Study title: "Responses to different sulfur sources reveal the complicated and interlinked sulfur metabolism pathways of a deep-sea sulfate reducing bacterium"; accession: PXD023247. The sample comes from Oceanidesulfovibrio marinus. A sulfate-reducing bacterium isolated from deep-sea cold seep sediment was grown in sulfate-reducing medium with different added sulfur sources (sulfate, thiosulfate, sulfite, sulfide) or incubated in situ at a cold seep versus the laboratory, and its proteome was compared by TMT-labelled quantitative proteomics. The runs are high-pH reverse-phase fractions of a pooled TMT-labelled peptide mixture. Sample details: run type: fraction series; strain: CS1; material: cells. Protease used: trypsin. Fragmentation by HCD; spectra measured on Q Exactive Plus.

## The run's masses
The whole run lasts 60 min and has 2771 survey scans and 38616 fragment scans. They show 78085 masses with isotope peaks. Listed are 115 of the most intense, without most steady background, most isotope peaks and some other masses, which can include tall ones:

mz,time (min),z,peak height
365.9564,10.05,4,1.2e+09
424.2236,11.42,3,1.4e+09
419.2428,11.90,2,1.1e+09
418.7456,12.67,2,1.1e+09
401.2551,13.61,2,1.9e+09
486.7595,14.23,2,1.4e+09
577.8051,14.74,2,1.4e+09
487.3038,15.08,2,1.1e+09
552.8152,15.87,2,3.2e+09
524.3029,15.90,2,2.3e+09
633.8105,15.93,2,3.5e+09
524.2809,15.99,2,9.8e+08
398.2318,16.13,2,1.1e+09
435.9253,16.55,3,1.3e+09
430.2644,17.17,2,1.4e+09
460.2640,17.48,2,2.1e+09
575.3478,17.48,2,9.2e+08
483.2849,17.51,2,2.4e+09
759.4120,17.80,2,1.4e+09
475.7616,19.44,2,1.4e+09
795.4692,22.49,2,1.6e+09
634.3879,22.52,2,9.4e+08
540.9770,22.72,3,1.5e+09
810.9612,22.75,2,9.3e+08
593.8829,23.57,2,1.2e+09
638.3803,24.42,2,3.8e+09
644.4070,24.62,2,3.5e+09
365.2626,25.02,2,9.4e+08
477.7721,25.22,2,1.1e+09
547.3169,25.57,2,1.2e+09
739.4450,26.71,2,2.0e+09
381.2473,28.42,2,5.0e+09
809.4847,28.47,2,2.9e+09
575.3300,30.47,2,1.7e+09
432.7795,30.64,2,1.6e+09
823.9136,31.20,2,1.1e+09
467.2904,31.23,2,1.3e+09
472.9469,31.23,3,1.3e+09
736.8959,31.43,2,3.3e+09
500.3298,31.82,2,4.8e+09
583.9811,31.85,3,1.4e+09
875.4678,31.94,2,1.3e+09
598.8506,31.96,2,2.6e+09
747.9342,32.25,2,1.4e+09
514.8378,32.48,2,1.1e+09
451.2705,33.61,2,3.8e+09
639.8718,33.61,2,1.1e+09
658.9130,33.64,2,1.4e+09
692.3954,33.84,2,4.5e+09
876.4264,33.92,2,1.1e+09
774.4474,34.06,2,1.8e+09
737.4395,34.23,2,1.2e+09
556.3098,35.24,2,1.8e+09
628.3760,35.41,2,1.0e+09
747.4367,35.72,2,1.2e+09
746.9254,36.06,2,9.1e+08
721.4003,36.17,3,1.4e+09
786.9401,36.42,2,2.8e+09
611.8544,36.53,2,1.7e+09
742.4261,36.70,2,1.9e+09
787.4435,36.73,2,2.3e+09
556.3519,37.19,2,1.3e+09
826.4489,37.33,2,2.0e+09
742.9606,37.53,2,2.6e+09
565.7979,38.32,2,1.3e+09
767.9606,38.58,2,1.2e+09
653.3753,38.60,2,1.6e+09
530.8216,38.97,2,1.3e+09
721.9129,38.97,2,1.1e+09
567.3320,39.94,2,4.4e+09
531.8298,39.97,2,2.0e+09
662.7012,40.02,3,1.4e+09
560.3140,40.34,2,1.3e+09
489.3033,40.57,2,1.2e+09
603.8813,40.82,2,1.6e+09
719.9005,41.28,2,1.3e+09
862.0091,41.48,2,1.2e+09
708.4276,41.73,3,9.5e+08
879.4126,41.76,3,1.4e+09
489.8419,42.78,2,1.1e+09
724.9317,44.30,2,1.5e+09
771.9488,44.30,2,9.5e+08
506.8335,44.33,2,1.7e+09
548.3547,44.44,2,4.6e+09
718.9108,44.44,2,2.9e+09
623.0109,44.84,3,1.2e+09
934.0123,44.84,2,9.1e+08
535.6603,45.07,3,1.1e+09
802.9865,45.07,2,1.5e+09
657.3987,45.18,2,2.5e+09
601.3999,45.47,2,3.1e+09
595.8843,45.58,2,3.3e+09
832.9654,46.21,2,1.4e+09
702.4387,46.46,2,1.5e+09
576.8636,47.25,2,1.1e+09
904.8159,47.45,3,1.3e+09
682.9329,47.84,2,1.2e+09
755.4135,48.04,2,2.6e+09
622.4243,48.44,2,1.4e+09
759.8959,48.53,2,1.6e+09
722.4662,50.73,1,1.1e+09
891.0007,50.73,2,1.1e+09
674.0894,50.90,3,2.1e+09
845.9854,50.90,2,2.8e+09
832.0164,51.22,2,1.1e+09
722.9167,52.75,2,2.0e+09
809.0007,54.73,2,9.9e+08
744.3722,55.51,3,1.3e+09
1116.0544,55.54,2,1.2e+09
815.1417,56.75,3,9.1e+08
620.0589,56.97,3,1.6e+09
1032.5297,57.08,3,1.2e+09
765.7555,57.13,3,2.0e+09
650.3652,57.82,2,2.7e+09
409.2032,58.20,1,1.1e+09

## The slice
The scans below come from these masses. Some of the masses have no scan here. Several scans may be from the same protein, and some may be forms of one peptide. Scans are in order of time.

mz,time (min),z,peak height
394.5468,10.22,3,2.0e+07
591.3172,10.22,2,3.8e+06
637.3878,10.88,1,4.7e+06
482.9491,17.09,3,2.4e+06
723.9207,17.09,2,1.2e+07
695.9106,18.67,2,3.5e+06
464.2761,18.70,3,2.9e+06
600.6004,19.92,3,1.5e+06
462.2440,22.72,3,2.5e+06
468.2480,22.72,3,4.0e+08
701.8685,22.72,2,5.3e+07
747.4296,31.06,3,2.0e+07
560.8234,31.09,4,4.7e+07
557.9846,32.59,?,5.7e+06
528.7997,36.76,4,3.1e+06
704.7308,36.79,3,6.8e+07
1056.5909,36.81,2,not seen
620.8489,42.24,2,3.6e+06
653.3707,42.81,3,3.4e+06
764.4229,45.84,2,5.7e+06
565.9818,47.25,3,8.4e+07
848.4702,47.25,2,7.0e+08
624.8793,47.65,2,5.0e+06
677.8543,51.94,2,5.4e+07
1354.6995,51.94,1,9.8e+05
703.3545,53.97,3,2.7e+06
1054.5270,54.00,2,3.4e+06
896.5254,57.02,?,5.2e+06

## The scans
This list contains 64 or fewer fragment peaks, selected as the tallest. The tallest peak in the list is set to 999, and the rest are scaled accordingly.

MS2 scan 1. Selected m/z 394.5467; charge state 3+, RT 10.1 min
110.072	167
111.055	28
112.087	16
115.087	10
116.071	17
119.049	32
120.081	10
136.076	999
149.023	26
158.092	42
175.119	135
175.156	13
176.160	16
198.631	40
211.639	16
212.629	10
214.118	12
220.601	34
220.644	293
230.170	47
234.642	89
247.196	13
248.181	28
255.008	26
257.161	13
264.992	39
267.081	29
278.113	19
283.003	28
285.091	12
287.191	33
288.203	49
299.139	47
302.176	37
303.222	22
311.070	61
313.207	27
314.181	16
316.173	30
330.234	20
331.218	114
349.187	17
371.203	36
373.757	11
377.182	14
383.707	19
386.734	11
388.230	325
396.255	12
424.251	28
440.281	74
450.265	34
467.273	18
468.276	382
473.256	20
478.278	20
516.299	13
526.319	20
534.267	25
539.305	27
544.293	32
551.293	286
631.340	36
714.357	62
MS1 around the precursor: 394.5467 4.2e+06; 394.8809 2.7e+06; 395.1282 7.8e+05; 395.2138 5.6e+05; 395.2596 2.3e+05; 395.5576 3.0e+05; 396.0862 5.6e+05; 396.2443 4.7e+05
Interpretation: [TMT6plex]-THYYGGVR
Confidence: 0.98
Peak annotations: 136.076 = Y immonium, 468.276 = b(2)+, 388.230 = y(4)+, 551.293 = y(5)+, 110.072 = H immonium, 175.119 = y(1)+, 331.218 = b(1)+, 234.642 = b(2)++, 440.281 = a(2)+, 714.357 = y(6)+, 230.170 = cleaved tag, 158.092 = y(1)-NH3+, 371.203 = y(4)-NH3+, 631.340 = b(3)+, 450.265 = b(2)-H2O+, 316.173 = b(3)++, 534.267 = y(5)-NH3+, 303.222 = a(1)+, 278.113 = YGG internal, 314.181 = y(3)-NH3+, 112.087 = R-NH3 immonium, 377.182 = YGGV internal, 257.161 = y(2)-NH3+, 214.118 = GGV internal

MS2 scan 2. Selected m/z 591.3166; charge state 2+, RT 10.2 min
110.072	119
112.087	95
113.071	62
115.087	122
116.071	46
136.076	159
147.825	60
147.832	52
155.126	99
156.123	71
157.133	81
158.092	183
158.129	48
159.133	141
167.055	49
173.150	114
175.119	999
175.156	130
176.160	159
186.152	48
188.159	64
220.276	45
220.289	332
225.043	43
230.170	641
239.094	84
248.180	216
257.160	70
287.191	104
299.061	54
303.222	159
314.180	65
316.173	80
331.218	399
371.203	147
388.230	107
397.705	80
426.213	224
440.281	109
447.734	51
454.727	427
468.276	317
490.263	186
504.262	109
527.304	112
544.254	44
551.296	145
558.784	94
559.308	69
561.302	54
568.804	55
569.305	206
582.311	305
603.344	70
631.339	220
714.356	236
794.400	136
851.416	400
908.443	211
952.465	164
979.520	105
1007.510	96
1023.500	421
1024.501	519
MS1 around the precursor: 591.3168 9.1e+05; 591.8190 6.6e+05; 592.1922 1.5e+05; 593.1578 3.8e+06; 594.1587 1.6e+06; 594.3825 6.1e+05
Same neutral mass as scan 1, at another charge and at about the same time. The peaks in common include that scan's b(1)+, b(2)+, b(3)+, y(1)+, y(4)+, y(5)+ and y(6)+.
Interpretation: [TMT6plex]-THYYGGVR
Confidence: 0.99
Peak annotations: 175.119 = y(1)+, 230.170 = cleaved tag, 454.727 = b(6)++, 851.416 = b(5)+, 331.218 = b(1)+, 468.276 = b(2)+, 582.311 = precursor-H2O++, 714.356 = y(6)+, 426.213 = b(5)++, 631.339 = b(3)+, 908.443 = b(6)+, 158.092 = y(1)-NH3+, 303.222 = a(1)+, 136.076 = Y immonium, 371.203 = y(4)-NH3+, 551.296 = y(5)+, 794.400 = b(4)+, 110.072 = H immonium, 504.262 = b(7)++, 440.281 = a(2)+, 388.230 = y(4)+, 979.520 = a(7)+, 1007.510 = b(7)+, 112.087 = R-NH3 immonium, 397.705 = b(4)++, 603.344 = a(3)+, 257.160 = y(2)-NH3+, 314.180 = y(3)-NH3+

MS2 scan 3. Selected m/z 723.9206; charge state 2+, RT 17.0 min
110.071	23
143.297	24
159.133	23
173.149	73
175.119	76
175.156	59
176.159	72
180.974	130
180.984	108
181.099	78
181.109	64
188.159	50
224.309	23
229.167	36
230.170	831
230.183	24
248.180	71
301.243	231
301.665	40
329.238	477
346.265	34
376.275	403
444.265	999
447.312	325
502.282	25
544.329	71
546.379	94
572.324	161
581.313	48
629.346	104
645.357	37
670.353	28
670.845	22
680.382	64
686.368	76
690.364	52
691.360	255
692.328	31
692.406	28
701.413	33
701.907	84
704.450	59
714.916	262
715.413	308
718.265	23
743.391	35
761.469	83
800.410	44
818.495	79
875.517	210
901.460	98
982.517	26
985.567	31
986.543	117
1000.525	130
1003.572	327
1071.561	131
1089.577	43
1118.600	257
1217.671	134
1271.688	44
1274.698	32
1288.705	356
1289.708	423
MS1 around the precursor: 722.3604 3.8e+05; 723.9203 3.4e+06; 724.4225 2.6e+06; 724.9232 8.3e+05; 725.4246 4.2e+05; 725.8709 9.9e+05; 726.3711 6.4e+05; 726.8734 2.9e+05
Interpretation: [TMT6plex]-VDQGGGGTVAK[TMT6plex]
Confidence: 0.99
Peak annotations: 444.265 = b(2)+, 230.170 = cleaved tag, 329.238 = b(1)+, 376.275 = y(1)+, 1003.572 = y(9)+, 447.312 = y(2)+, 715.413 = precursor-NH3++, 714.916 = precursor-H2O++, 1118.600 = y(10)+, 301.243 = a(1)+, 875.517 = y(8)+, 572.324 = b(3)+, 1071.561 = b(10)+, 1000.525 = b(9)+, 986.543 = y(9)-NH3+, 629.346 = b(4)+, 901.460 = b(8)+, 546.379 = y(3)+, 761.469 = y(6)+, 818.495 = y(7)+, 686.368 = b(5)+, 544.329 = a(3)+, 704.450 = y(5)+, 800.410 = b(7)+, 743.391 = b(6)+, 985.567 = y(9)-H2O+, 982.517 = b(9)-H2O+

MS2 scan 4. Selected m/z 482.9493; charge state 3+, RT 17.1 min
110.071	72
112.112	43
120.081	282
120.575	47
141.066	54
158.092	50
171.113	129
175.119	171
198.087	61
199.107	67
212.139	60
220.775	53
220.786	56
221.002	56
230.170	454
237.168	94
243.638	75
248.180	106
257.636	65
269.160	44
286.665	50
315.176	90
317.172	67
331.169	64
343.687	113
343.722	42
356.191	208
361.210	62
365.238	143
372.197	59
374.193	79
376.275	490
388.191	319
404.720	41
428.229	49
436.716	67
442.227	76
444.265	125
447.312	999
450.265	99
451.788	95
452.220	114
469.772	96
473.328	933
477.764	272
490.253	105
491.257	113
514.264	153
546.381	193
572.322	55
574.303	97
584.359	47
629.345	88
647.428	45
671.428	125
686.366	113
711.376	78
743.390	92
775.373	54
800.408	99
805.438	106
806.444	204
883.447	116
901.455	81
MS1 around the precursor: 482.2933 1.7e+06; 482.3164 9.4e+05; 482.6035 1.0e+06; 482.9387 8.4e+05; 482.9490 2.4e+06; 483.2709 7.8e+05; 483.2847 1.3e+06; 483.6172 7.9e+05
Same neutral mass as scan 3, in a different charge state and at about the same time. The peaks in common include scan 3's b(4)+, b(5)+, b(6)+, b(7)+, b(8)+, y(1)+, y(2)+ and y(3)+.
Interpretation: [TMT6plex]-VDQGGGGTVAK[TMT6plex]
Confidence: 0.99
Peak annotations: 447.312 = y(2)+, 376.275 = y(1)+, 230.170 = cleaved tag, 546.381 = y(3)+, 444.265 = b(2)+, 883.447 = b(8)-H2O+, 686.366 = b(5)+, 800.408 = b(7)+, 743.390 = b(6)+, 629.345 = b(4)+, 901.455 = b(8)+, 572.322 = b(3)+, 647.428 = y(4)+, 343.722 = y(5)-H2O++

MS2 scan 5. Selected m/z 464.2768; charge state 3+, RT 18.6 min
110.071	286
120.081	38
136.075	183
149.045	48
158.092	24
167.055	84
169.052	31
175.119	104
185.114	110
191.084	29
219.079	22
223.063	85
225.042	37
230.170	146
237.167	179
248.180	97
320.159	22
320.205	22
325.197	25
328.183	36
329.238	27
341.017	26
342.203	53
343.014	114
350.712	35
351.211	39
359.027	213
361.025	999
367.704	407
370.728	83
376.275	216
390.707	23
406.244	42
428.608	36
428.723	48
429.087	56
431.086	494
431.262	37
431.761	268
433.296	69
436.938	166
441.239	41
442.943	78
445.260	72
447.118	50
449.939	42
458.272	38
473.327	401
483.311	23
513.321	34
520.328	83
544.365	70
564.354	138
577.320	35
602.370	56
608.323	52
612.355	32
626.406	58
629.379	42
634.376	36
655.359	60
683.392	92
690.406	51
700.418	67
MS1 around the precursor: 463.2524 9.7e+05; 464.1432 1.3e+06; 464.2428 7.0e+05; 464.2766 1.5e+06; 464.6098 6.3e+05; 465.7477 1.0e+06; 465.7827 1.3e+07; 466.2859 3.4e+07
Interpretation: [TMT6plex]-M[Oxidation]VTLHTSK[TMT6plex]
Confidence: 0.90
Peak annotations: 110.071 = H immonium, 376.275 = y(1)+, 230.170 = cleaved tag, 564.354 = y(3)+, 442.943 = precursor-CH4SO+++, 626.406 = b(4)-CH4SO+, 342.203 = y(4)-H2O++, 690.406 = b(4)+, 351.211 = y(4)++, 458.272 = y(6)++, 577.320 = b(3)+, 513.321 = b(3)-CH4SO+

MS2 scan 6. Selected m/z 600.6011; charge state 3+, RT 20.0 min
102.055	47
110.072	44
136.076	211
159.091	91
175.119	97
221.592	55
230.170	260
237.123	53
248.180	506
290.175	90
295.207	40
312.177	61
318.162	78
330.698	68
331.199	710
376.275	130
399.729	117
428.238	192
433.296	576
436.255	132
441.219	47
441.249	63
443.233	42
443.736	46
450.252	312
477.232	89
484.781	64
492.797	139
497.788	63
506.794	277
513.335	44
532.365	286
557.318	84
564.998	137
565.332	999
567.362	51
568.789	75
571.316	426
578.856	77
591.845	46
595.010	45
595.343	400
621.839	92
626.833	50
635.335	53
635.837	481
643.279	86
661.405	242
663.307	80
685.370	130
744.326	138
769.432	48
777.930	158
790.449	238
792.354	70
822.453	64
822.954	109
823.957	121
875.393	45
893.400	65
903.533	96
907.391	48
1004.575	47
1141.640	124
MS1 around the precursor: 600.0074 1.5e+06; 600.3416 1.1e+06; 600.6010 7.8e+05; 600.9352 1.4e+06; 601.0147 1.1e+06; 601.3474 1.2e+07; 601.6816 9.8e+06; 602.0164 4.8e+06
Interpretation: [TMT6plex]-SC[Carbamidomethyl]WETYTSDEHR
Confidence: 0.90
Peak annotations: 230.170 = cleaved tag, 136.076 = Y immonium, 744.326 = y(6)+, 175.119 = y(1)+, 159.091 = W immonium, 477.232 = b(2)+, 643.279 = y(5)+, 663.307 = b(3)+, 792.354 = b(4)+, 893.400 = b(5)+, 312.177 = y(2)+, 907.391 = y(7)+, 441.219 = y(3)+, 102.055 = E immonium, 875.393 = b(5)-H2O+, 110.072 = H immonium

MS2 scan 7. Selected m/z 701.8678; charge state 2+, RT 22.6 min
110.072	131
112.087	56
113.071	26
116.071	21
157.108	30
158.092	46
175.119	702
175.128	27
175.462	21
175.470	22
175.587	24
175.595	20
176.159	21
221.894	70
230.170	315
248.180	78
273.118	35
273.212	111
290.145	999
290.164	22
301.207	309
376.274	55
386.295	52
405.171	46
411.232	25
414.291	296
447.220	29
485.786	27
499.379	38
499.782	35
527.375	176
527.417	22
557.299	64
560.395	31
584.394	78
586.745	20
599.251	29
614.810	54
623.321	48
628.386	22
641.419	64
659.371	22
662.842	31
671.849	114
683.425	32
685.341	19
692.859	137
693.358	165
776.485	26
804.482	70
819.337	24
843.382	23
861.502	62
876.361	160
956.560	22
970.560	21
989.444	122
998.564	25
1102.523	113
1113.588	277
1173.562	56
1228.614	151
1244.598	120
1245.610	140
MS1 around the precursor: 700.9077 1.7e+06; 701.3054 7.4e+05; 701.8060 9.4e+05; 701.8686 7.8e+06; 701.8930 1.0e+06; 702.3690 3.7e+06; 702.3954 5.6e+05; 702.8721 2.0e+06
Interpretation: [TMT6plex]-ALLGGYGHDDR
Confidence: 0.99
Peak annotations: 290.145 = y(2)+, 175.119 = y(1)+, 230.170 = cleaved tag, 301.207 = b(1)+, 414.291 = b(2)+, 1113.588 = b(9)+, 527.375 = b(3)+, 693.358 = precursor-NH3++, 876.361 = y(8)+, 1228.614 = b(10)+, 692.859 = precursor-H2O++, 110.072 = H immonium, 989.444 = y(9)+, 1102.523 = y(10)+, 273.212 = a(1)+, 584.394 = b(4)+, 804.482 = b(6)+, 641.419 = b(5)+, 557.299 = b(9)++, 861.502 = b(7)+, 112.087 = R-NH3 immonium, 614.810 = b(10)++, 386.295 = a(2)+, 405.171 = y(3)+, 158.092 = y(1)-NH3+, 499.379 = a(3)+, 499.782 = b(8)++, 273.118 = y(2)-NH3+, 157.108 = y(1)-H2O+, 599.251 = y(5)+, 776.485 = a(6)+, 998.564 = b(8)+, 819.337 = y(7)+, 970.560 = a(8)+

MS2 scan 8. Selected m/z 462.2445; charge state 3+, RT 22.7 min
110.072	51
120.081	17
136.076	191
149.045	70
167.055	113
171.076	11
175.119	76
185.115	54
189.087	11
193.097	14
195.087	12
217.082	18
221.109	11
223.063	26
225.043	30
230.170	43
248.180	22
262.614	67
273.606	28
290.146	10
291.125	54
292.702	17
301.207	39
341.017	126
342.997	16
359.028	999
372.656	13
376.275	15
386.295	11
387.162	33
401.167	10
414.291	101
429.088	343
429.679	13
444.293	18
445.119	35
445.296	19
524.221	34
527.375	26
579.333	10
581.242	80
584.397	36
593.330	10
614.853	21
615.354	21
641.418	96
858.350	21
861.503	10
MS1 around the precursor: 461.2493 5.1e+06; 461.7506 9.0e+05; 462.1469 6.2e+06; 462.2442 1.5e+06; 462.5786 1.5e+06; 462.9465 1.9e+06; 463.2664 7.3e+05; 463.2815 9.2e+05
Compared with scan 7, this peptide measures about 18.01 Da lighter. Recurring here: that scan's b(1)+, b(2)+, b(3)+, b(4)+, b(5)+, b(7)+, y(1)+ and y(2)+. Shifted by that mass: scan 7's y(3)+ to 387.162, y(5)+ to 581.242, y(8)+ to 858.350.
Interpretation: [TMT6plex]-ALLGGYGHD[Dehydrated]DR
Confidence: 0.85
Close rivals: none of these (0.15)
Peak annotations: 136.076 = Y immonium, 414.291 = b(2)+, 641.418 = b(5)+, 581.242 = y(5)+, 175.119 = y(1)+, 262.614 = y(4)++, 291.125 = y(5)++, 110.072 = H immonium, 230.170 = cleaved tag, 301.207 = b(1)+, 584.397 = b(4)+, 524.221 = y(4)+, 387.162 = y(3)+, 527.375 = b(3)+, 858.350 = y(8)+, 429.679 = y(8)++, 372.656 = y(6)++, 386.295 = a(2)+, 401.167 = y(7)++, 290.146 = y(2)+, 861.503 = b(7)+

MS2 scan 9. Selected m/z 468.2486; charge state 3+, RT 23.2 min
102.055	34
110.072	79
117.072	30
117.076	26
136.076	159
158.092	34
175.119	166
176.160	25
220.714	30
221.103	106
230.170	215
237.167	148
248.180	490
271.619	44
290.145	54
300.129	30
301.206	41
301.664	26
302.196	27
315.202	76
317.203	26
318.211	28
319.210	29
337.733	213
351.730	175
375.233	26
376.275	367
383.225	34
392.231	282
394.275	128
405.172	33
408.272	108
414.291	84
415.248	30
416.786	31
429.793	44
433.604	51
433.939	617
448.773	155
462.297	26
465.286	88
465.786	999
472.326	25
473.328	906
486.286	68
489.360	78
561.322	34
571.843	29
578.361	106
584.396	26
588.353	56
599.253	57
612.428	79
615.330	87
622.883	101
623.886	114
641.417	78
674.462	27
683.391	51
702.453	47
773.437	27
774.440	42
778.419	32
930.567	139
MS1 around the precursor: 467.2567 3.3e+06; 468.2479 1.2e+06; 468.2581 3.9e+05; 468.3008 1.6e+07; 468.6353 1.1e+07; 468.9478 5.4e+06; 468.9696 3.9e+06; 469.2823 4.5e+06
The same neutral mass as scan 7, at another charge. Shared peaks include scan 7's b(1)+, b(2)+, b(4)+, b(5)+, y(1)+, y(2)+, y(3)+ and y(5)+.
Interpretation: [TMT6plex]-ALLGGYGHDDR
Confidence: 0.90
Peak annotations: 230.170 = cleaved tag, 175.119 = y(1)+, 136.076 = Y immonium, 414.291 = b(2)+, 110.072 = H immonium, 641.417 = b(5)+, 599.253 = y(5)+, 290.145 = y(2)+, 271.619 = y(4)++, 301.206 = b(1)+, 158.092 = y(1)-NH3+, 405.172 = y(3)+, 300.129 = y(5)++, 584.396 = b(4)+

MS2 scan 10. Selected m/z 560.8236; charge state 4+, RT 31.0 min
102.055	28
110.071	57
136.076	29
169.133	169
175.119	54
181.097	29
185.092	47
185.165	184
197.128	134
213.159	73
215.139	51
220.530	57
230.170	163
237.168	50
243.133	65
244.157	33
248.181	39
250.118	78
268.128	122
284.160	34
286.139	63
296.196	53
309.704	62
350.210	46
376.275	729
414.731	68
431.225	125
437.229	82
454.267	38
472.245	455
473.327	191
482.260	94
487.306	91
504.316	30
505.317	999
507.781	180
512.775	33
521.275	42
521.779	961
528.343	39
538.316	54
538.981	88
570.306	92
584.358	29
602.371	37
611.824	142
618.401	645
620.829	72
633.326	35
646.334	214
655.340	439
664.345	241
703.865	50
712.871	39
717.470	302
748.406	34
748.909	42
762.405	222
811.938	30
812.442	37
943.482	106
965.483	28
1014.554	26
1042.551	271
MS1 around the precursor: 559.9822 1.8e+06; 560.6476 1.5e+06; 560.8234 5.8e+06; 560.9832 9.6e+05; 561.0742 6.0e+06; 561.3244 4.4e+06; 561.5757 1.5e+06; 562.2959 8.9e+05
Interpretation: [TMT6plex]-KGFHEDVPTSPVVIEK[TMT6plex]
Confidence: 0.60
Close rivals: K[TMT6plex]GFHEDVPTSPVVIEK[TMT6plex] (0.40)
Localization is not certain.
Peak annotations for the first candidate: 505.317 = y(2)+, 521.779 = b(7)++, 376.275 = y(1)+, 618.401 = y(3)+, 472.245 = b(6)++, 655.340 = b(10)-H2O++, 717.470 = y(4)+, 1042.551 = b(7)+, 664.345 = b(10)++, 762.405 = b(12)++, 185.165 = VI-CO internal, 169.133 = VP-CO internal, 230.170 = cleaved tag, 611.824 = b(9)-H2O++, 197.128 = VP internal, 268.128 = PTS-H2O internal, 943.482 = b(6)+, 482.260 = PTSPV internal, 570.306 = b(8)++, 487.306 = y(2)-H2O+, 213.159 = VI internal, 620.829 = b(9)++, 414.731 = b(5)++, 243.133 = IE internal, 286.139 = PTS internal, 309.704 = y(3)++, 110.071 = H immonium, 296.196 = PVV internal, 215.139 = IE-CO internal, 703.865 = b(11)-H2O++, 185.092 = SP internal, 350.210 = b(4)++, 712.871 = b(11)++, 812.442 = b(13)++ iso1, 284.160 = SPV internal, 512.775 = b(7)-H2O++, 244.157 = y(2)-H2O++, 811.938 = b(13)++, 102.055 = E immonium, 1014.554 = a(7)+

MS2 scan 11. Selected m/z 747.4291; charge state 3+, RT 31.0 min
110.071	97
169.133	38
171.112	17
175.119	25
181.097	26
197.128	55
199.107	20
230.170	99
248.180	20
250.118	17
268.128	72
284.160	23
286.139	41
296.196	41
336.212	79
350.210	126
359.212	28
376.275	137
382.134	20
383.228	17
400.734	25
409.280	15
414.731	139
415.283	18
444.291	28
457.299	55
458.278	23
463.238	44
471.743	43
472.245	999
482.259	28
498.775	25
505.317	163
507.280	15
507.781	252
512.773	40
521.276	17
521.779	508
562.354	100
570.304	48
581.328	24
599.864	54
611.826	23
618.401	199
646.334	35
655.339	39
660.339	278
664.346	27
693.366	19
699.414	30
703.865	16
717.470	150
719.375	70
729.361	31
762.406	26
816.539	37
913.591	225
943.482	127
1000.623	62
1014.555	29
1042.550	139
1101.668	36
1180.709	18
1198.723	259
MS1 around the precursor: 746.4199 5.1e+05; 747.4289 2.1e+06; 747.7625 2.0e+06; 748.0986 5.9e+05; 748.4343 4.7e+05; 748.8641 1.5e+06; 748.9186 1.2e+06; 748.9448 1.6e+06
Interpretation: [TMT6plex]-KGFHEDVPTSPVVIEK[TMT6plex]
Confidence: 0.75
Close rivals: K[TMT6plex]GFHEDVPTSPVVIEK[TMT6plex] (0.20)
Localization is not certain.
Peak annotations for the first candidate: 472.245 = b(6)++, 521.779 = b(7)++, 1198.723 = y(9)+, 913.591 = y(6)+, 618.401 = y(3)+, 505.317 = y(2)+, 717.470 = y(4)+, 414.731 = b(5)++, 1042.550 = b(7)+, 376.275 = y(1)+, 943.482 = b(6)+, 350.210 = b(4)++, 562.354 = b(3)+, 230.170 = cleaved tag, 110.071 = H immonium, 268.128 = PTS-H2O internal, 1000.623 = y(7)+, 457.299 = y(6)++, 197.128 = VP internal, 599.864 = y(9)++, 570.304 = b(8)++, 463.238 = b(6)-H2O++, 296.196 = PVV internal, 286.139 = PTS internal, 512.773 = b(7)-H2O++, 655.339 = b(10)-H2O++, 169.133 = VP-CO internal, 816.539 = y(5)+, 1101.668 = y(8)+, 699.414 = b(4)+, 1014.555 = a(7)+, 482.259 = PTSPV internal, 664.346 = b(10)++, 181.097 = PT-H2O internal, 762.406 = b(12)++, 581.328 = PTSPVV internal, 611.826 = b(9)-H2O++, 284.160 = SPV internal, 199.107 = PT internal, 382.134 = HED internal, 415.283 = b(2)+, 1180.709 = y(9)-H2O+, 171.112 = PT-CO internal, 383.228 = SPVV internal, 703.865 = b(11)-H2O++, 409.280 = PVVI internal

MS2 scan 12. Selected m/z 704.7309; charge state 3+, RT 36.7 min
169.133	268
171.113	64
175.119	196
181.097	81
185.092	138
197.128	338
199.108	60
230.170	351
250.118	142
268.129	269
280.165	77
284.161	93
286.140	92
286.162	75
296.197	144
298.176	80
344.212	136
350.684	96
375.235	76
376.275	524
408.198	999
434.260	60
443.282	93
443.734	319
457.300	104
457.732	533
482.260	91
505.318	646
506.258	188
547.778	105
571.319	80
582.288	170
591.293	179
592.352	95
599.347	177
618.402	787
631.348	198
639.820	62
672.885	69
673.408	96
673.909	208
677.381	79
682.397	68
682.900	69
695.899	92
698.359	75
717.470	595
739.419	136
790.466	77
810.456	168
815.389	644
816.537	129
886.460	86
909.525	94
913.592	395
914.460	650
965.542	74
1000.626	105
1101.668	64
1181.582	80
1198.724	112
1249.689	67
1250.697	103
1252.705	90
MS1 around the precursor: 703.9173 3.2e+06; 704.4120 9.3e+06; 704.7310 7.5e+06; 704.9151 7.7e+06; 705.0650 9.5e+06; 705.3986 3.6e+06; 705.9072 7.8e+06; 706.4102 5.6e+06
Interpretation: [TMT6plex]-GFHEDVPTSPVVIEK[TMT6plex]
Confidence: 0.99
Peak annotations: 408.198 = b(5)++, 618.402 = y(3)+, 914.460 = b(6)+, 505.318 = y(2)+, 815.389 = b(5)+, 717.470 = y(4)+, 457.732 = b(6)++, 376.275 = y(1)+, 913.592 = y(6)+, 230.170 = cleaved tag, 197.128 = VP internal, 268.129 = PTS-H2O internal, 169.133 = VP-CO internal, 506.258 = b(7)++, 591.293 = b(9)-H2O++, 296.197 = PVV internal, 185.092 = SP internal, 816.537 = y(5)+, 1198.724 = y(9)+, 547.778 = b(8)-H2O++, 1000.626 = y(7)+, 457.300 = y(6)++, 350.684 = b(4)++, 284.161 = SPV internal, 286.140 = PTS internal, 482.260 = PTSPV internal, 886.460 = a(6)+, 181.097 = PT-H2O internal, 298.176 = VPT internal, 571.319 = b(3)+, 1181.582 = b(9)-H2O+, 280.165 = VPT-H2O internal, 698.359 = b(11)++, 286.162 = b(3)++, 171.113 = PT-CO internal, 1101.668 = y(8)+, 639.820 = b(10)-H2O++, 434.260 = b(2)+, 199.108 = PT internal

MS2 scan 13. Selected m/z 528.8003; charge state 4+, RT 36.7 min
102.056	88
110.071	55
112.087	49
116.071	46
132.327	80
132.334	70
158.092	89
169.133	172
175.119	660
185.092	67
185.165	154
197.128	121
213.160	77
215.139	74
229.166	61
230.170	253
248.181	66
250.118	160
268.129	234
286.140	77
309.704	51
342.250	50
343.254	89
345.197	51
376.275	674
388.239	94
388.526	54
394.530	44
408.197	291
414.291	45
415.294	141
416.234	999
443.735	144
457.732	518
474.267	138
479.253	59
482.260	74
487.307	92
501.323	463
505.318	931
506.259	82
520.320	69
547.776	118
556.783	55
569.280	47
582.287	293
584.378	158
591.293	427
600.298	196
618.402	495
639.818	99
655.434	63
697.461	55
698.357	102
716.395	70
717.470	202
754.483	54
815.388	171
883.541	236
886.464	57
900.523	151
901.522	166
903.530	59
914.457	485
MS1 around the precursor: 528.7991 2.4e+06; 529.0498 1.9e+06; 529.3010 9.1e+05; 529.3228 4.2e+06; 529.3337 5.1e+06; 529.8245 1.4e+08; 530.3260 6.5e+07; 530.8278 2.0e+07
Same neutral mass as scan 12, in a different charge state and at about the same time. The peaks in common include that scan's b(6)+, b(6)++, b(7)++, b(11)++, y(1)+, y(2)+, y(3)+ and y(4)+.
Interpretation: [TMT6plex]-GFHEDVPTSPVVIEK[TMT6plex]
Confidence: 0.99
Peak annotations: 505.318 = y(2)+, 376.275 = y(1)+, 457.732 = b(6)++, 618.402 = y(3)+, 914.457 = b(6)+, 591.293 = b(9)-H2O++, 408.197 = b(5)++, 230.170 = cleaved tag, 268.129 = PTS-H2O internal, 717.470 = y(4)+, 600.298 = b(9)++, 169.133 = VP-CO internal, 815.388 = b(5)+, 185.165 = VI-CO internal, 197.128 = VP internal, 547.776 = b(8)-H2O++, 698.357 = b(11)++, 639.818 = b(10)-H2O++, 487.307 = y(2)-H2O+, 102.056 = E immonium, 506.259 = b(7)++, 286.140 = PTS internal, 213.160 = VI internal, 482.260 = PTSPV internal, 185.092 = SP internal, 886.464 = a(6)+, 556.783 = b(8)++, 110.071 = H immonium, 309.704 = y(3)++

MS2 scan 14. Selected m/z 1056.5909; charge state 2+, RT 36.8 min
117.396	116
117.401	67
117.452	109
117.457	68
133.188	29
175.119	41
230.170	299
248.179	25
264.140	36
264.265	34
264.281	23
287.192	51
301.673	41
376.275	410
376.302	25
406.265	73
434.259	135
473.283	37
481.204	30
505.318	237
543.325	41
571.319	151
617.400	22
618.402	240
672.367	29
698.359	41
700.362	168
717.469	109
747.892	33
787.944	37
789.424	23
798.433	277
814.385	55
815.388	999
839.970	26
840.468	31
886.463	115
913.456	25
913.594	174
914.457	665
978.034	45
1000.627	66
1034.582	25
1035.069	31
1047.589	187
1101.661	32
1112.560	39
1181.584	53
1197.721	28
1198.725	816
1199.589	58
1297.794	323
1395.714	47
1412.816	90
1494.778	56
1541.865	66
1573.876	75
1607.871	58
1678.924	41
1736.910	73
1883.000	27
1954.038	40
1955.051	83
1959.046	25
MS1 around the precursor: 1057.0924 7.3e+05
Same neutral mass as scan 12, at another charge and at about the same time. Recurring here: that scan's y(1)+, y(2)+, y(3)+, y(4)+, y(6)+, y(7)+, y(8)+ and y(9)+.
Interpretation: [TMT6plex]-GFHEDVPTSPVVIEK[TMT6plex]
Confidence: 0.99
Peak annotations: 815.388 = b(5)+, 1198.725 = y(9)+, 914.457 = b(6)+, 376.275 = y(1)+, 1297.794 = y(10)+, 230.170 = cleaved tag, 618.402 = y(3)+, 505.318 = y(2)+, 1047.589 = precursor-H2O++, 913.594 = y(6)+, 700.362 = b(4)+, 571.319 = b(3)+, 434.259 = b(2)+, 886.463 = a(6)+, 717.469 = y(4)+, 1412.816 = y(11)+, 406.265 = a(2)+, 1736.910 = b(14)+, 1541.865 = y(12)+, 1000.627 = y(7)+, 1199.589 = b(9)+, 1607.871 = b(13)+, 1494.778 = b(12)+, 1181.584 = b(9)-H2O+, 287.192 = b(1)+, 1395.714 = b(11)+, 698.359 = b(11)++, 543.325 = a(3)+, 1678.924 = y(13)+, 1112.560 = b(8)+, 747.892 = b(12)++, 1101.661 = y(8)+, 840.468 = y(13)++ iso1, 481.204 = HEDV internal, 672.367 = a(4)+, 839.970 = y(13)++

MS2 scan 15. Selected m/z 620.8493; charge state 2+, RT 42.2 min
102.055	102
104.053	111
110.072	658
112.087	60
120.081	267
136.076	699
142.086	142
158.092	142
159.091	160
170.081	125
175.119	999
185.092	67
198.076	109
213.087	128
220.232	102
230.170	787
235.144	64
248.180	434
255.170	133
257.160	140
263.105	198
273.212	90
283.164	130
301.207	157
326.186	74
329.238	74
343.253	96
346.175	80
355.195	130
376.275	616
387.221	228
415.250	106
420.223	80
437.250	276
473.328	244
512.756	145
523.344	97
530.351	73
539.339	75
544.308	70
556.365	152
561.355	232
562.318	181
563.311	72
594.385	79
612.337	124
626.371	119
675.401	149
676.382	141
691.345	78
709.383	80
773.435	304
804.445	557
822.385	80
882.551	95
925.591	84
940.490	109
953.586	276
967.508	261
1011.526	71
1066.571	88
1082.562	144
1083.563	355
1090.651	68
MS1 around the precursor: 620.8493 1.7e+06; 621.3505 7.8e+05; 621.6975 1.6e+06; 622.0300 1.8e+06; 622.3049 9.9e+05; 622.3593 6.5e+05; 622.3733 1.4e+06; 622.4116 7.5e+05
Interpretation: [TMT6plex]-ANFLEYVR
Confidence: 0.99
Peak annotations: 175.119 = y(1)+, 230.170 = cleaved tag, 136.076 = Y immonium, 804.445 = b(5)+, 437.250 = y(3)+, 120.081 = F immonium, 967.508 = b(6)+, 562.318 = b(3)+, 301.207 = b(1)+, 675.401 = b(4)+, 158.092 = y(1)-NH3+, 257.160 = y(2)-NH3+, 612.337 = precursor-NH3++, 940.490 = y(7)+, 415.250 = b(2)+, 102.055 = E immonium, 273.212 = a(1)+, 1066.571 = b(7)+, 420.223 = y(3)-NH3+, 544.308 = b(3)-H2O+, 112.087 = R-NH3 immonium

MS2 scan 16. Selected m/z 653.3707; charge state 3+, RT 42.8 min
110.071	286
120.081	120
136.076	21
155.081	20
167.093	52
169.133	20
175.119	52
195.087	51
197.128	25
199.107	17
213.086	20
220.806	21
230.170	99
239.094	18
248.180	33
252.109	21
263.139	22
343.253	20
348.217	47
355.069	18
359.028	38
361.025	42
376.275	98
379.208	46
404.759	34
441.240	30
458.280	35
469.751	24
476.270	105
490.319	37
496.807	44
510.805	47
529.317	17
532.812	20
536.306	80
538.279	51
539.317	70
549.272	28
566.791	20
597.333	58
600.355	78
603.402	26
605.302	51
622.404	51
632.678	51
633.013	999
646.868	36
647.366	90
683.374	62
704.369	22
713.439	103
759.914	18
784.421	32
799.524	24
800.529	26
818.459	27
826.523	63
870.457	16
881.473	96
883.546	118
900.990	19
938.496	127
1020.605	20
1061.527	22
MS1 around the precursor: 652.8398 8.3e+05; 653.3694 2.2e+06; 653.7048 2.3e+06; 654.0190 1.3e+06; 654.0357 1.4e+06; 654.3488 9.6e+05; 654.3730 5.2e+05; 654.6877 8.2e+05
Interpretation: [TMT6plex]-LN[Deamidated]AALIGHGPTFC[Carbamidomethyl]K[TMT6plex]
Confidence: 0.99
Peak annotations: 110.071 = H immonium, 938.496 = y(6)+, 120.081 = F immonium, 883.546 = b(7)+, 713.439 = b(5)+, 230.170 = cleaved tag, 376.275 = y(1)+, 881.473 = y(5)+, 647.366 = precursor-H2O+++, 536.306 = y(2)+, 600.355 = b(4)+, 539.317 = b(9)++, 826.523 = b(6)+, 683.374 = y(3)+, 167.093 = GH-CO internal, 538.279 = y(7)++, 195.087 = GH internal, 510.805 = b(8)++, 458.280 = b(2)+, 784.421 = y(4)+, 441.240 = y(5)++, 469.751 = y(6)++, 252.109 = GHG internal, 1020.605 = b(8)+, 566.791 = y(8)++, 155.081 = GP internal, 343.253 = b(1)+, 529.317 = b(3)+, 199.107 = PT internal

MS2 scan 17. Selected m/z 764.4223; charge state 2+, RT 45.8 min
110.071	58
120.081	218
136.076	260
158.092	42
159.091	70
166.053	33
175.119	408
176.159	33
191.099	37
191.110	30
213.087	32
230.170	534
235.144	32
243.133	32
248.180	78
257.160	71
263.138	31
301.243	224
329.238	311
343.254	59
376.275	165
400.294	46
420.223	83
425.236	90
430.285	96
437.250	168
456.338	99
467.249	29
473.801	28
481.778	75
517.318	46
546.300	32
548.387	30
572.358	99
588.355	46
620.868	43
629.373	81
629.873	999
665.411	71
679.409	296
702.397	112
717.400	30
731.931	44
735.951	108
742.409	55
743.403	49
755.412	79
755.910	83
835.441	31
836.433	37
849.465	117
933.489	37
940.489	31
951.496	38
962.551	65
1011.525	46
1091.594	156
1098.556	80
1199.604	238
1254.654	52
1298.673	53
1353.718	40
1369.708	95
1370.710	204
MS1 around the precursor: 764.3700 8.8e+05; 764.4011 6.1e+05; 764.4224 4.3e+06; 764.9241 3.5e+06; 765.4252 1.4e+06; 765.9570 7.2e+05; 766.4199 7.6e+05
Compared with scan 15, this peptide measures about 287.15 Da heavier. The peaks in common include scan 15's y(1)+, y(3)+ and y(7)+. Shifted by that mass: that scan's b(1)+ to 588.355 (b(4)+ here), b(2)+ to 702.397 (b(5)+ here), b(3)+ to 849.465 (b(6)+ here), b(4)+ to 962.551 (b(7)+ here), b(5)+ to 1091.594 (b(8)+ here).
Interpretation: [TMT6plex]-VTSANFLEYVR
Confidence: 0.99
Peak annotations: 230.170 = cleaved tag, 175.119 = y(1)+, 329.238 = b(1)+, 136.076 = Y immonium, 1199.604 = y(10)+, 301.243 = a(1)+, 120.081 = F immonium, 437.250 = y(3)+, 1091.594 = b(8)+, 849.465 = b(6)+, 702.397 = b(5)+, 430.285 = b(2)+, 420.223 = y(3)-NH3+, 755.910 = precursor-NH3++, 1098.556 = y(9)+, 755.412 = precursor-H2O++, 257.160 = y(2)-NH3+, 962.551 = b(7)+, 1254.654 = b(9)+, 517.318 = b(3)+, 1011.525 = y(8)+, 588.355 = b(4)+, 158.092 = y(1)-NH3+, 1353.718 = b(10)+, 235.144 = YV-CO internal, 243.133 = LE internal, 940.489 = y(7)+, 263.138 = YV internal

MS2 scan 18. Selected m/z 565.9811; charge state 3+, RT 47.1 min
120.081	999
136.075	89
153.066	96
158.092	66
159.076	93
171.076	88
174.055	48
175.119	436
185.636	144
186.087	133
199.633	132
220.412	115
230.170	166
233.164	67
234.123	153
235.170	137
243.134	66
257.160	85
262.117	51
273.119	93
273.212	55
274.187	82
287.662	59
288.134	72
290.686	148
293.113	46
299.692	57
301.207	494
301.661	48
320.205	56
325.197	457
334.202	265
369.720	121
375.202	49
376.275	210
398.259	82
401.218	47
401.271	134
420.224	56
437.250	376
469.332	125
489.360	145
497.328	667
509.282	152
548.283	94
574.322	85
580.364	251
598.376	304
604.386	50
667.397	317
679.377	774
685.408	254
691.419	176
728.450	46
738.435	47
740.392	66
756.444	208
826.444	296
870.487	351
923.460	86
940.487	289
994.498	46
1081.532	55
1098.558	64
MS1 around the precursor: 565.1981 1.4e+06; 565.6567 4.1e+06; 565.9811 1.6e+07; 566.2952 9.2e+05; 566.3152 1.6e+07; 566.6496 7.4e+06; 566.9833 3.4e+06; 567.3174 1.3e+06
Against scan 17, this peptide measures about 168.09 Da heavier. Recurring here: that scan's y(1)+, y(3)+, y(7)+ and y(9)+. Shifted by that mass: scan 17's b(1)+ to 497.328 (b(3)+ here), b(2)+ to 598.376 (b(4)+ here), b(3)+ to 685.408 (b(5)+ here), b(4)+ to 756.444 (b(6)+ here), b(5)+ to 870.487 (b(7)+ here).
Interpretation: [TMT6plex]-APVTSANFLEYVR
Confidence: 0.99
Peak annotations: 120.081 = F immonium, 679.377 = y(5)+, 497.328 = b(3)+, 301.207 = b(1)+, 175.119 = y(1)+, 437.250 = y(3)+, 870.487 = b(7)+, 667.397 = b(5)-H2O+, 598.376 = b(4)+, 826.444 = y(6)+, 940.487 = y(7)+, 685.408 = b(5)+, 580.364 = b(4)-H2O+, 756.444 = b(6)+, 230.170 = cleaved tag, 234.123 = NF-CO internal, 186.087 = AN internal, 469.332 = a(3)+, 548.283 = y(4)-H2O+, 273.119 = SAN internal, 159.076 = SA internal, 136.075 = Y immonium, 923.460 = y(7)-NH3+, 257.160 = y(2)-NH3+, 274.187 = y(2)+, 398.259 = b(2)+, 158.092 = y(1)-NH3+, 243.134 = LE internal, 1098.558 = y(9)+, 420.224 = y(3)-NH3+, 273.212 = a(1)+, 1081.532 = y(9)-NH3+, 262.117 = NF internal, 375.202 = NFL internal, 738.435 = b(6)-H2O+, 728.450 = a(6)+, 994.498 = y(8)-NH3+, 293.113 = EY internal

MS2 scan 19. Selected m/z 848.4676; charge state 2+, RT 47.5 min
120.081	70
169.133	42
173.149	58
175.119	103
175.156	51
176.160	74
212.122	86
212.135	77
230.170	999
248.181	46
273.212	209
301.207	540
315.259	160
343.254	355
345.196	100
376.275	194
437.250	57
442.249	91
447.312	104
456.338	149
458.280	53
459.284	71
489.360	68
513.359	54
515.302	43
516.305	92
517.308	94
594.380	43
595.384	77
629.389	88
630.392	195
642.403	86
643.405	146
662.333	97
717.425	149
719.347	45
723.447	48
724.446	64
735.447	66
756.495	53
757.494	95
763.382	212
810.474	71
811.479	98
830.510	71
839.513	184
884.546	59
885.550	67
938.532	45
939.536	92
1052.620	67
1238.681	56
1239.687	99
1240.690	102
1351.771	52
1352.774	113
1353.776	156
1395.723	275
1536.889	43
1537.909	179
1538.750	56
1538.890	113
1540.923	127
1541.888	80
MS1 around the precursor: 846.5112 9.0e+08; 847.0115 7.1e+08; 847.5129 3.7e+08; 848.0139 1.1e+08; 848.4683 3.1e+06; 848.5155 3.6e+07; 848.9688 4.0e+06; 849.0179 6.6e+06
Same neutral mass as scan 18, at another charge and at about the same time. Recurring here: that scan's b(1)+, y(1)+ and y(3)+.
Interpretation: [TMT6plex]-APVTSANFLEYVR
Confidence: 0.90
Peak annotations: 230.170 = cleaved tag, 301.207 = b(1)+, 1395.723 = y(12)+, 273.212 = a(1)+, 175.119 = y(1)+, 120.081 = F immonium, 437.250 = y(3)+

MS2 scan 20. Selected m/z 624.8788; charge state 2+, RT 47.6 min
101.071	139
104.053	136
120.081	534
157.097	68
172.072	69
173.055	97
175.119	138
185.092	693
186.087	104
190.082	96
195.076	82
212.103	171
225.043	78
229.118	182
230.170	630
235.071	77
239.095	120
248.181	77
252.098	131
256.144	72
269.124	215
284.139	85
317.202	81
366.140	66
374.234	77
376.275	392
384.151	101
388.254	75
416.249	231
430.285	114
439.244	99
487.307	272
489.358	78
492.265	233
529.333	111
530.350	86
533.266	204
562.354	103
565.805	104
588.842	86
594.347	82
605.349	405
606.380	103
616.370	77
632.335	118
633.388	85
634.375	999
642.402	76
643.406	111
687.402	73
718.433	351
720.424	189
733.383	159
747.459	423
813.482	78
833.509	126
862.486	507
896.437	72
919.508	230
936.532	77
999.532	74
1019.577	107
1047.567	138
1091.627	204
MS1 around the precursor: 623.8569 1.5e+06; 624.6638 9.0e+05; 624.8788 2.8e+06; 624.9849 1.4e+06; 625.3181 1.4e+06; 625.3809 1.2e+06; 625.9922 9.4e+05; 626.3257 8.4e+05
Interpretation: no peptide assigned
Several fragments fit a peptide of similar m/z: [TMT6plex]-FDIIMSGM[Oxidation]TVTQER, 3+, precursor 624.98. Ions: 175.119 = y(1)+, 492.265 = b(2)+, 533.266 = y(4)+, 605.349 = b(3)+, 632.335 = y(5)+, 718.433 = b(4)+, 733.383 = y(6)+

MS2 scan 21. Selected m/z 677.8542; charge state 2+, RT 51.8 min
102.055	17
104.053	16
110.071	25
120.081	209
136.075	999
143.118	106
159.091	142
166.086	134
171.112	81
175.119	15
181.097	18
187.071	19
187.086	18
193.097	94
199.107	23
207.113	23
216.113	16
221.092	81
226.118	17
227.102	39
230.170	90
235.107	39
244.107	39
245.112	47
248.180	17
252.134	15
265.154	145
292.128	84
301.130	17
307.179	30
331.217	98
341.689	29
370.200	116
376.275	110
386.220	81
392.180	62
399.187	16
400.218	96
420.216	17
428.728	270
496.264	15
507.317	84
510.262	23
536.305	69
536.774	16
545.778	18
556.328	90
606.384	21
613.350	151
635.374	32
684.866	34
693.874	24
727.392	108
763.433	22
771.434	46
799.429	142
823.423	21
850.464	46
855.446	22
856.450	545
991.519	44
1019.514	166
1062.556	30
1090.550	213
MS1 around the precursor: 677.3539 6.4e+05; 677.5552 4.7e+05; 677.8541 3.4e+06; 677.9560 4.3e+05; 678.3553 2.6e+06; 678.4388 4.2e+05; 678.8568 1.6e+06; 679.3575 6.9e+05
Interpretation: [TMT6plex]-TPQGWGYAVF
Confidence: 0.99
Peak annotations: 136.075 = Y immonium, 856.450 = b(6)+, 1090.550 = b(8)+, 120.081 = F immonium, 1019.514 = b(7)+, 613.350 = b(4)+, 265.154 = y(2)+, 799.429 = b(5)+, 159.091 = W immonium, 166.086 = y(1)+, 143.118 = AV-CO internal, 331.217 = b(1)+, 193.097 = GY-CO internal, 230.170 = cleaved tag, 556.328 = b(3)+, 292.128 = GYA internal, 171.112 = AV internal, 221.092 = GY internal, 771.434 = a(5)+, 991.519 = a(7)+, 235.107 = YA internal, 244.107 = GW internal, 1062.556 = a(8)+, 207.113 = YA-CO internal, 226.118 = PQ internal, 301.130 = GWG internal, 216.113 = GW-CO internal

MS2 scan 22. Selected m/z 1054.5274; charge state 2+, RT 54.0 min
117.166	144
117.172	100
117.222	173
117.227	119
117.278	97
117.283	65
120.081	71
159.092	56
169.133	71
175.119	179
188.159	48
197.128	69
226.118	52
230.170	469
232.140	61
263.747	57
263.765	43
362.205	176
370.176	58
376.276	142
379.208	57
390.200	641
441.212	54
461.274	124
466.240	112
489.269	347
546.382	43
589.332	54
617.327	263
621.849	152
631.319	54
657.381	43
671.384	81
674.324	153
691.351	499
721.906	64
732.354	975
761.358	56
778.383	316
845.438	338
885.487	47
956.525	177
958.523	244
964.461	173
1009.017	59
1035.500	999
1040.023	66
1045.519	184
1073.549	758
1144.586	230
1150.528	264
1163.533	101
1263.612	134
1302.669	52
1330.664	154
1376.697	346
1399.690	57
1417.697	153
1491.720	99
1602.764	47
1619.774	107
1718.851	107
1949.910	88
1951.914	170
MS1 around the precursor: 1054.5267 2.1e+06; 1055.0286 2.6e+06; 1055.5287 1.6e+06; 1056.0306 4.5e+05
Interpretation: [TMT6plex]-C[Carbamidomethyl]VQDLIDAWSPGASFGR
Confidence: 0.99
Peak annotations: 1035.500 = y(10)+, 732.354 = b(4)+, 1073.549 = b(7)+, 390.200 = b(1)+, 691.351 = y(7)+, 230.170 = cleaved tag, 489.269 = b(2)+, 1376.697 = y(13)+, 845.438 = b(5)+, 778.383 = y(8)+, 1150.528 = y(11)+, 617.327 = b(3)+, 958.523 = b(6)+, 1144.586 = b(8)+, 1045.519 = precursor-H2O++, 175.119 = y(1)+, 362.205 = a(1)+, 964.461 = y(9)+, 1330.664 = b(9)+, 1417.697 = b(10)+, 674.324 = y(7)-NH3+, 1263.612 = y(12)+, 461.274 = a(2)+, 466.240 = y(4)+, 1619.774 = y(15)+, 1718.851 = y(16)+, 1491.720 = y(14)+, 120.081 = F immonium, 232.140 = y(2)+, 1399.690 = b(10)-H2O+, 379.208 = y(3)+, 761.358 = y(8)-NH3+, 159.092 = W immonium, 589.332 = a(3)+, 226.118 = PGA internal, 1302.669 = a(9)+, 1602.764 = y(15)-NH3+

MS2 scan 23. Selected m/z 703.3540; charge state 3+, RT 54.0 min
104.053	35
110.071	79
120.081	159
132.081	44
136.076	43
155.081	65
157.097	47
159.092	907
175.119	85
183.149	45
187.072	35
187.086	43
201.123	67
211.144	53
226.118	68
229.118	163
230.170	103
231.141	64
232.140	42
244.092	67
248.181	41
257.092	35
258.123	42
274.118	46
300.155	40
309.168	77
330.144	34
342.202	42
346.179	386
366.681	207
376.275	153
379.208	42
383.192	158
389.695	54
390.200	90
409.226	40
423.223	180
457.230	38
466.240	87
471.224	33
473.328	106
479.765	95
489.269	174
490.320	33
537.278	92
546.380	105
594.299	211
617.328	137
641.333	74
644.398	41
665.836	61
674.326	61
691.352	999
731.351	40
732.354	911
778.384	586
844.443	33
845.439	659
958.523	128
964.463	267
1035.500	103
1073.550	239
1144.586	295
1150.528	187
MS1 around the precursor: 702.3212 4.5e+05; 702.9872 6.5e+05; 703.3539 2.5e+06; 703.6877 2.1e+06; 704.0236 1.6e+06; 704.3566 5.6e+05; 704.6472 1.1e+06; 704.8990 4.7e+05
Same neutral mass as scan 22, in a different charge state and at about the same time. The peaks in common include scan 22's y(2)+, y(3)+, y(4)+, y(7)+, y(8)+, y(9)+, y(10)+ and y(11)+.
Interpretation: [TMT6plex]-C[Carbamidomethyl]VQDLIDAWSPGASFGR
Confidence: 0.99
Peak annotations: 691.352 = y(7)+, 732.354 = b(4)+, 159.092 = W immonium, 845.439 = b(5)+, 778.384 = y(8)+, 346.179 = y(7)++, 1144.586 = b(8)+, 964.463 = y(9)+, 1073.550 = b(7)+, 594.299 = y(6)+, 1150.528 = y(11)+, 489.269 = b(2)+, 229.118 = DL internal, 120.081 = F immonium, 617.328 = b(3)+, 958.523 = b(6)+, 230.170 = cleaved tag, 1035.500 = y(10)+, 537.278 = y(5)+, 390.200 = b(1)+, 466.240 = y(4)+, 175.119 = y(1)+, 226.118 = PGA internal, 244.092 = QD internal, 201.123 = DL-CO internal, 155.081 = PG internal, 674.326 = y(7)-NH3+, 389.695 = y(8)++, 274.118 = WS internal, 232.140 = y(2)+, 258.123 = AW internal, 379.208 = y(3)+, 342.202 = DLI internal, 300.155 = IDA internal, 457.230 = DLID internal, 187.072 = DA internal

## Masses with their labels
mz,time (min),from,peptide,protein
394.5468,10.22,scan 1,[TMT6plex]-THYYGGVR,M18 family aminopeptidase (A0ABX6NFK7)
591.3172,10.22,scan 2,[TMT6plex]-THYYGGVR,M18 family aminopeptidase (A0ABX6NFK7)
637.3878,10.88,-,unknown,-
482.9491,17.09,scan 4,[TMT6plex]-VDQGGGGTVAK[TMT6plex],M18 family aminopeptidase (A0ABX6NFK7)
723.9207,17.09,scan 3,[TMT6plex]-VDQGGGGTVAK[TMT6plex],M18 family aminopeptidase (A0ABX6NFK7)
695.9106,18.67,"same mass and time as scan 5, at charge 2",[TMT6plex]-M[Oxidation]VTLHTSK[TMT6plex],Peptidyl-prolyl cis-trans isomerase (A0A6P1ZFC3)
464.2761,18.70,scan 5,[TMT6plex]-M[Oxidation]VTLHTSK[TMT6plex],Peptidyl-prolyl cis-trans isomerase (A0A6P1ZFC3)
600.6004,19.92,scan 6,[TMT6plex]-SC[Carbamidomethyl]WETYTSDEHR,M18 family aminopeptidase (A0ABX6NFK7)
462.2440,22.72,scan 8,[TMT6plex]-ALLGGYGHD[Dehydrated]DR,M18 family aminopeptidase (A0ABX6NFK7)
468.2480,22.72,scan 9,[TMT6plex]-ALLGGYGHDDR,M18 family aminopeptidase (A0ABX6NFK7)
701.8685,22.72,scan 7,[TMT6plex]-ALLGGYGHDDR,M18 family aminopeptidase (A0ABX6NFK7)
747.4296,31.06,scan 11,[TMT6plex]-KGFHEDVPTSPVVIEK[TMT6plex] (site uncertain),Peptidyl-prolyl cis-trans isomerase (A0A6P1ZFC3)
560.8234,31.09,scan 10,[TMT6plex]-KGFHEDVPTSPVVIEK[TMT6plex] (site uncertain),Peptidyl-prolyl cis-trans isomerase (A0A6P1ZFC3)
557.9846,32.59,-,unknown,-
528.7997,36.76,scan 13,[TMT6plex]-GFHEDVPTSPVVIEK[TMT6plex],Peptidyl-prolyl cis-trans isomerase (A0A6P1ZFC3)
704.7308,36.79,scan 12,[TMT6plex]-GFHEDVPTSPVVIEK[TMT6plex],Peptidyl-prolyl cis-trans isomerase (A0A6P1ZFC3)
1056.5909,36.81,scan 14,[TMT6plex]-GFHEDVPTSPVVIEK[TMT6plex],Peptidyl-prolyl cis-trans isomerase (A0A6P1ZFC3)
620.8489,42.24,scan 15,[TMT6plex]-ANFLEYVR,Peptidyl-prolyl cis-trans isomerase (A0A6P1ZFC3)
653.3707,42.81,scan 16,[TMT6plex]-LN[Deamidated]AALIGHGPTFC[Carbamidomethyl]K[TMT6plex],M18 family aminopeptidase (A0ABX6NFK7)
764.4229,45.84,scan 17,[TMT6plex]-VTSANFLEYVR,Peptidyl-prolyl cis-trans isomerase (A0A6P1ZFC3)
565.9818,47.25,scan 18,[TMT6plex]-APVTSANFLEYVR,Peptidyl-prolyl cis-trans isomerase (A0A6P1ZFC3)
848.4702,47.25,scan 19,[TMT6plex]-APVTSANFLEYVR,Peptidyl-prolyl cis-trans isomerase (A0A6P1ZFC3)
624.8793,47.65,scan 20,unknown,-
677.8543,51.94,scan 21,[TMT6plex]-TPQGWGYAVF,Peptidyl-prolyl cis-trans isomerase (A0A6P1ZFC3)
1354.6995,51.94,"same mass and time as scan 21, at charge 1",[TMT6plex]-TPQGWGYAVF,Peptidyl-prolyl cis-trans isomerase (A0A6P1ZFC3)
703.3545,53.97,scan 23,[TMT6plex]-C[Carbamidomethyl]VQDLIDAWSPGASFGR,M18 family aminopeptidase (A0ABX6NFK7)
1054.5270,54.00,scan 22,[TMT6plex]-C[Carbamidomethyl]VQDLIDAWSPGASFGR,M18 family aminopeptidase (A0ABX6NFK7)
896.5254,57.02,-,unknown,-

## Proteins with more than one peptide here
- Scans 1, 2, 3, 4, 6, 7, 8, 9, 16, 22 and 23: 6 peptides of M18 family aminopeptidase (E8L03_10840, A0ABX6NFK7). These scans cover residues 12-23, 121-128, 267-277, 324-340, 367-380 and 420-430 of its 474 residues.
- Scans 5, 10, 11, 12, 13, 14, 15, 17, 18, 19 and 21: 7 peptides of Peptidyl-prolyl cis-trans isomerase (DQK91_13700, A0A6P1ZFC3). These scans cover residues 1-8, 20-32, 114-123 and 144-159 of its 168 residues.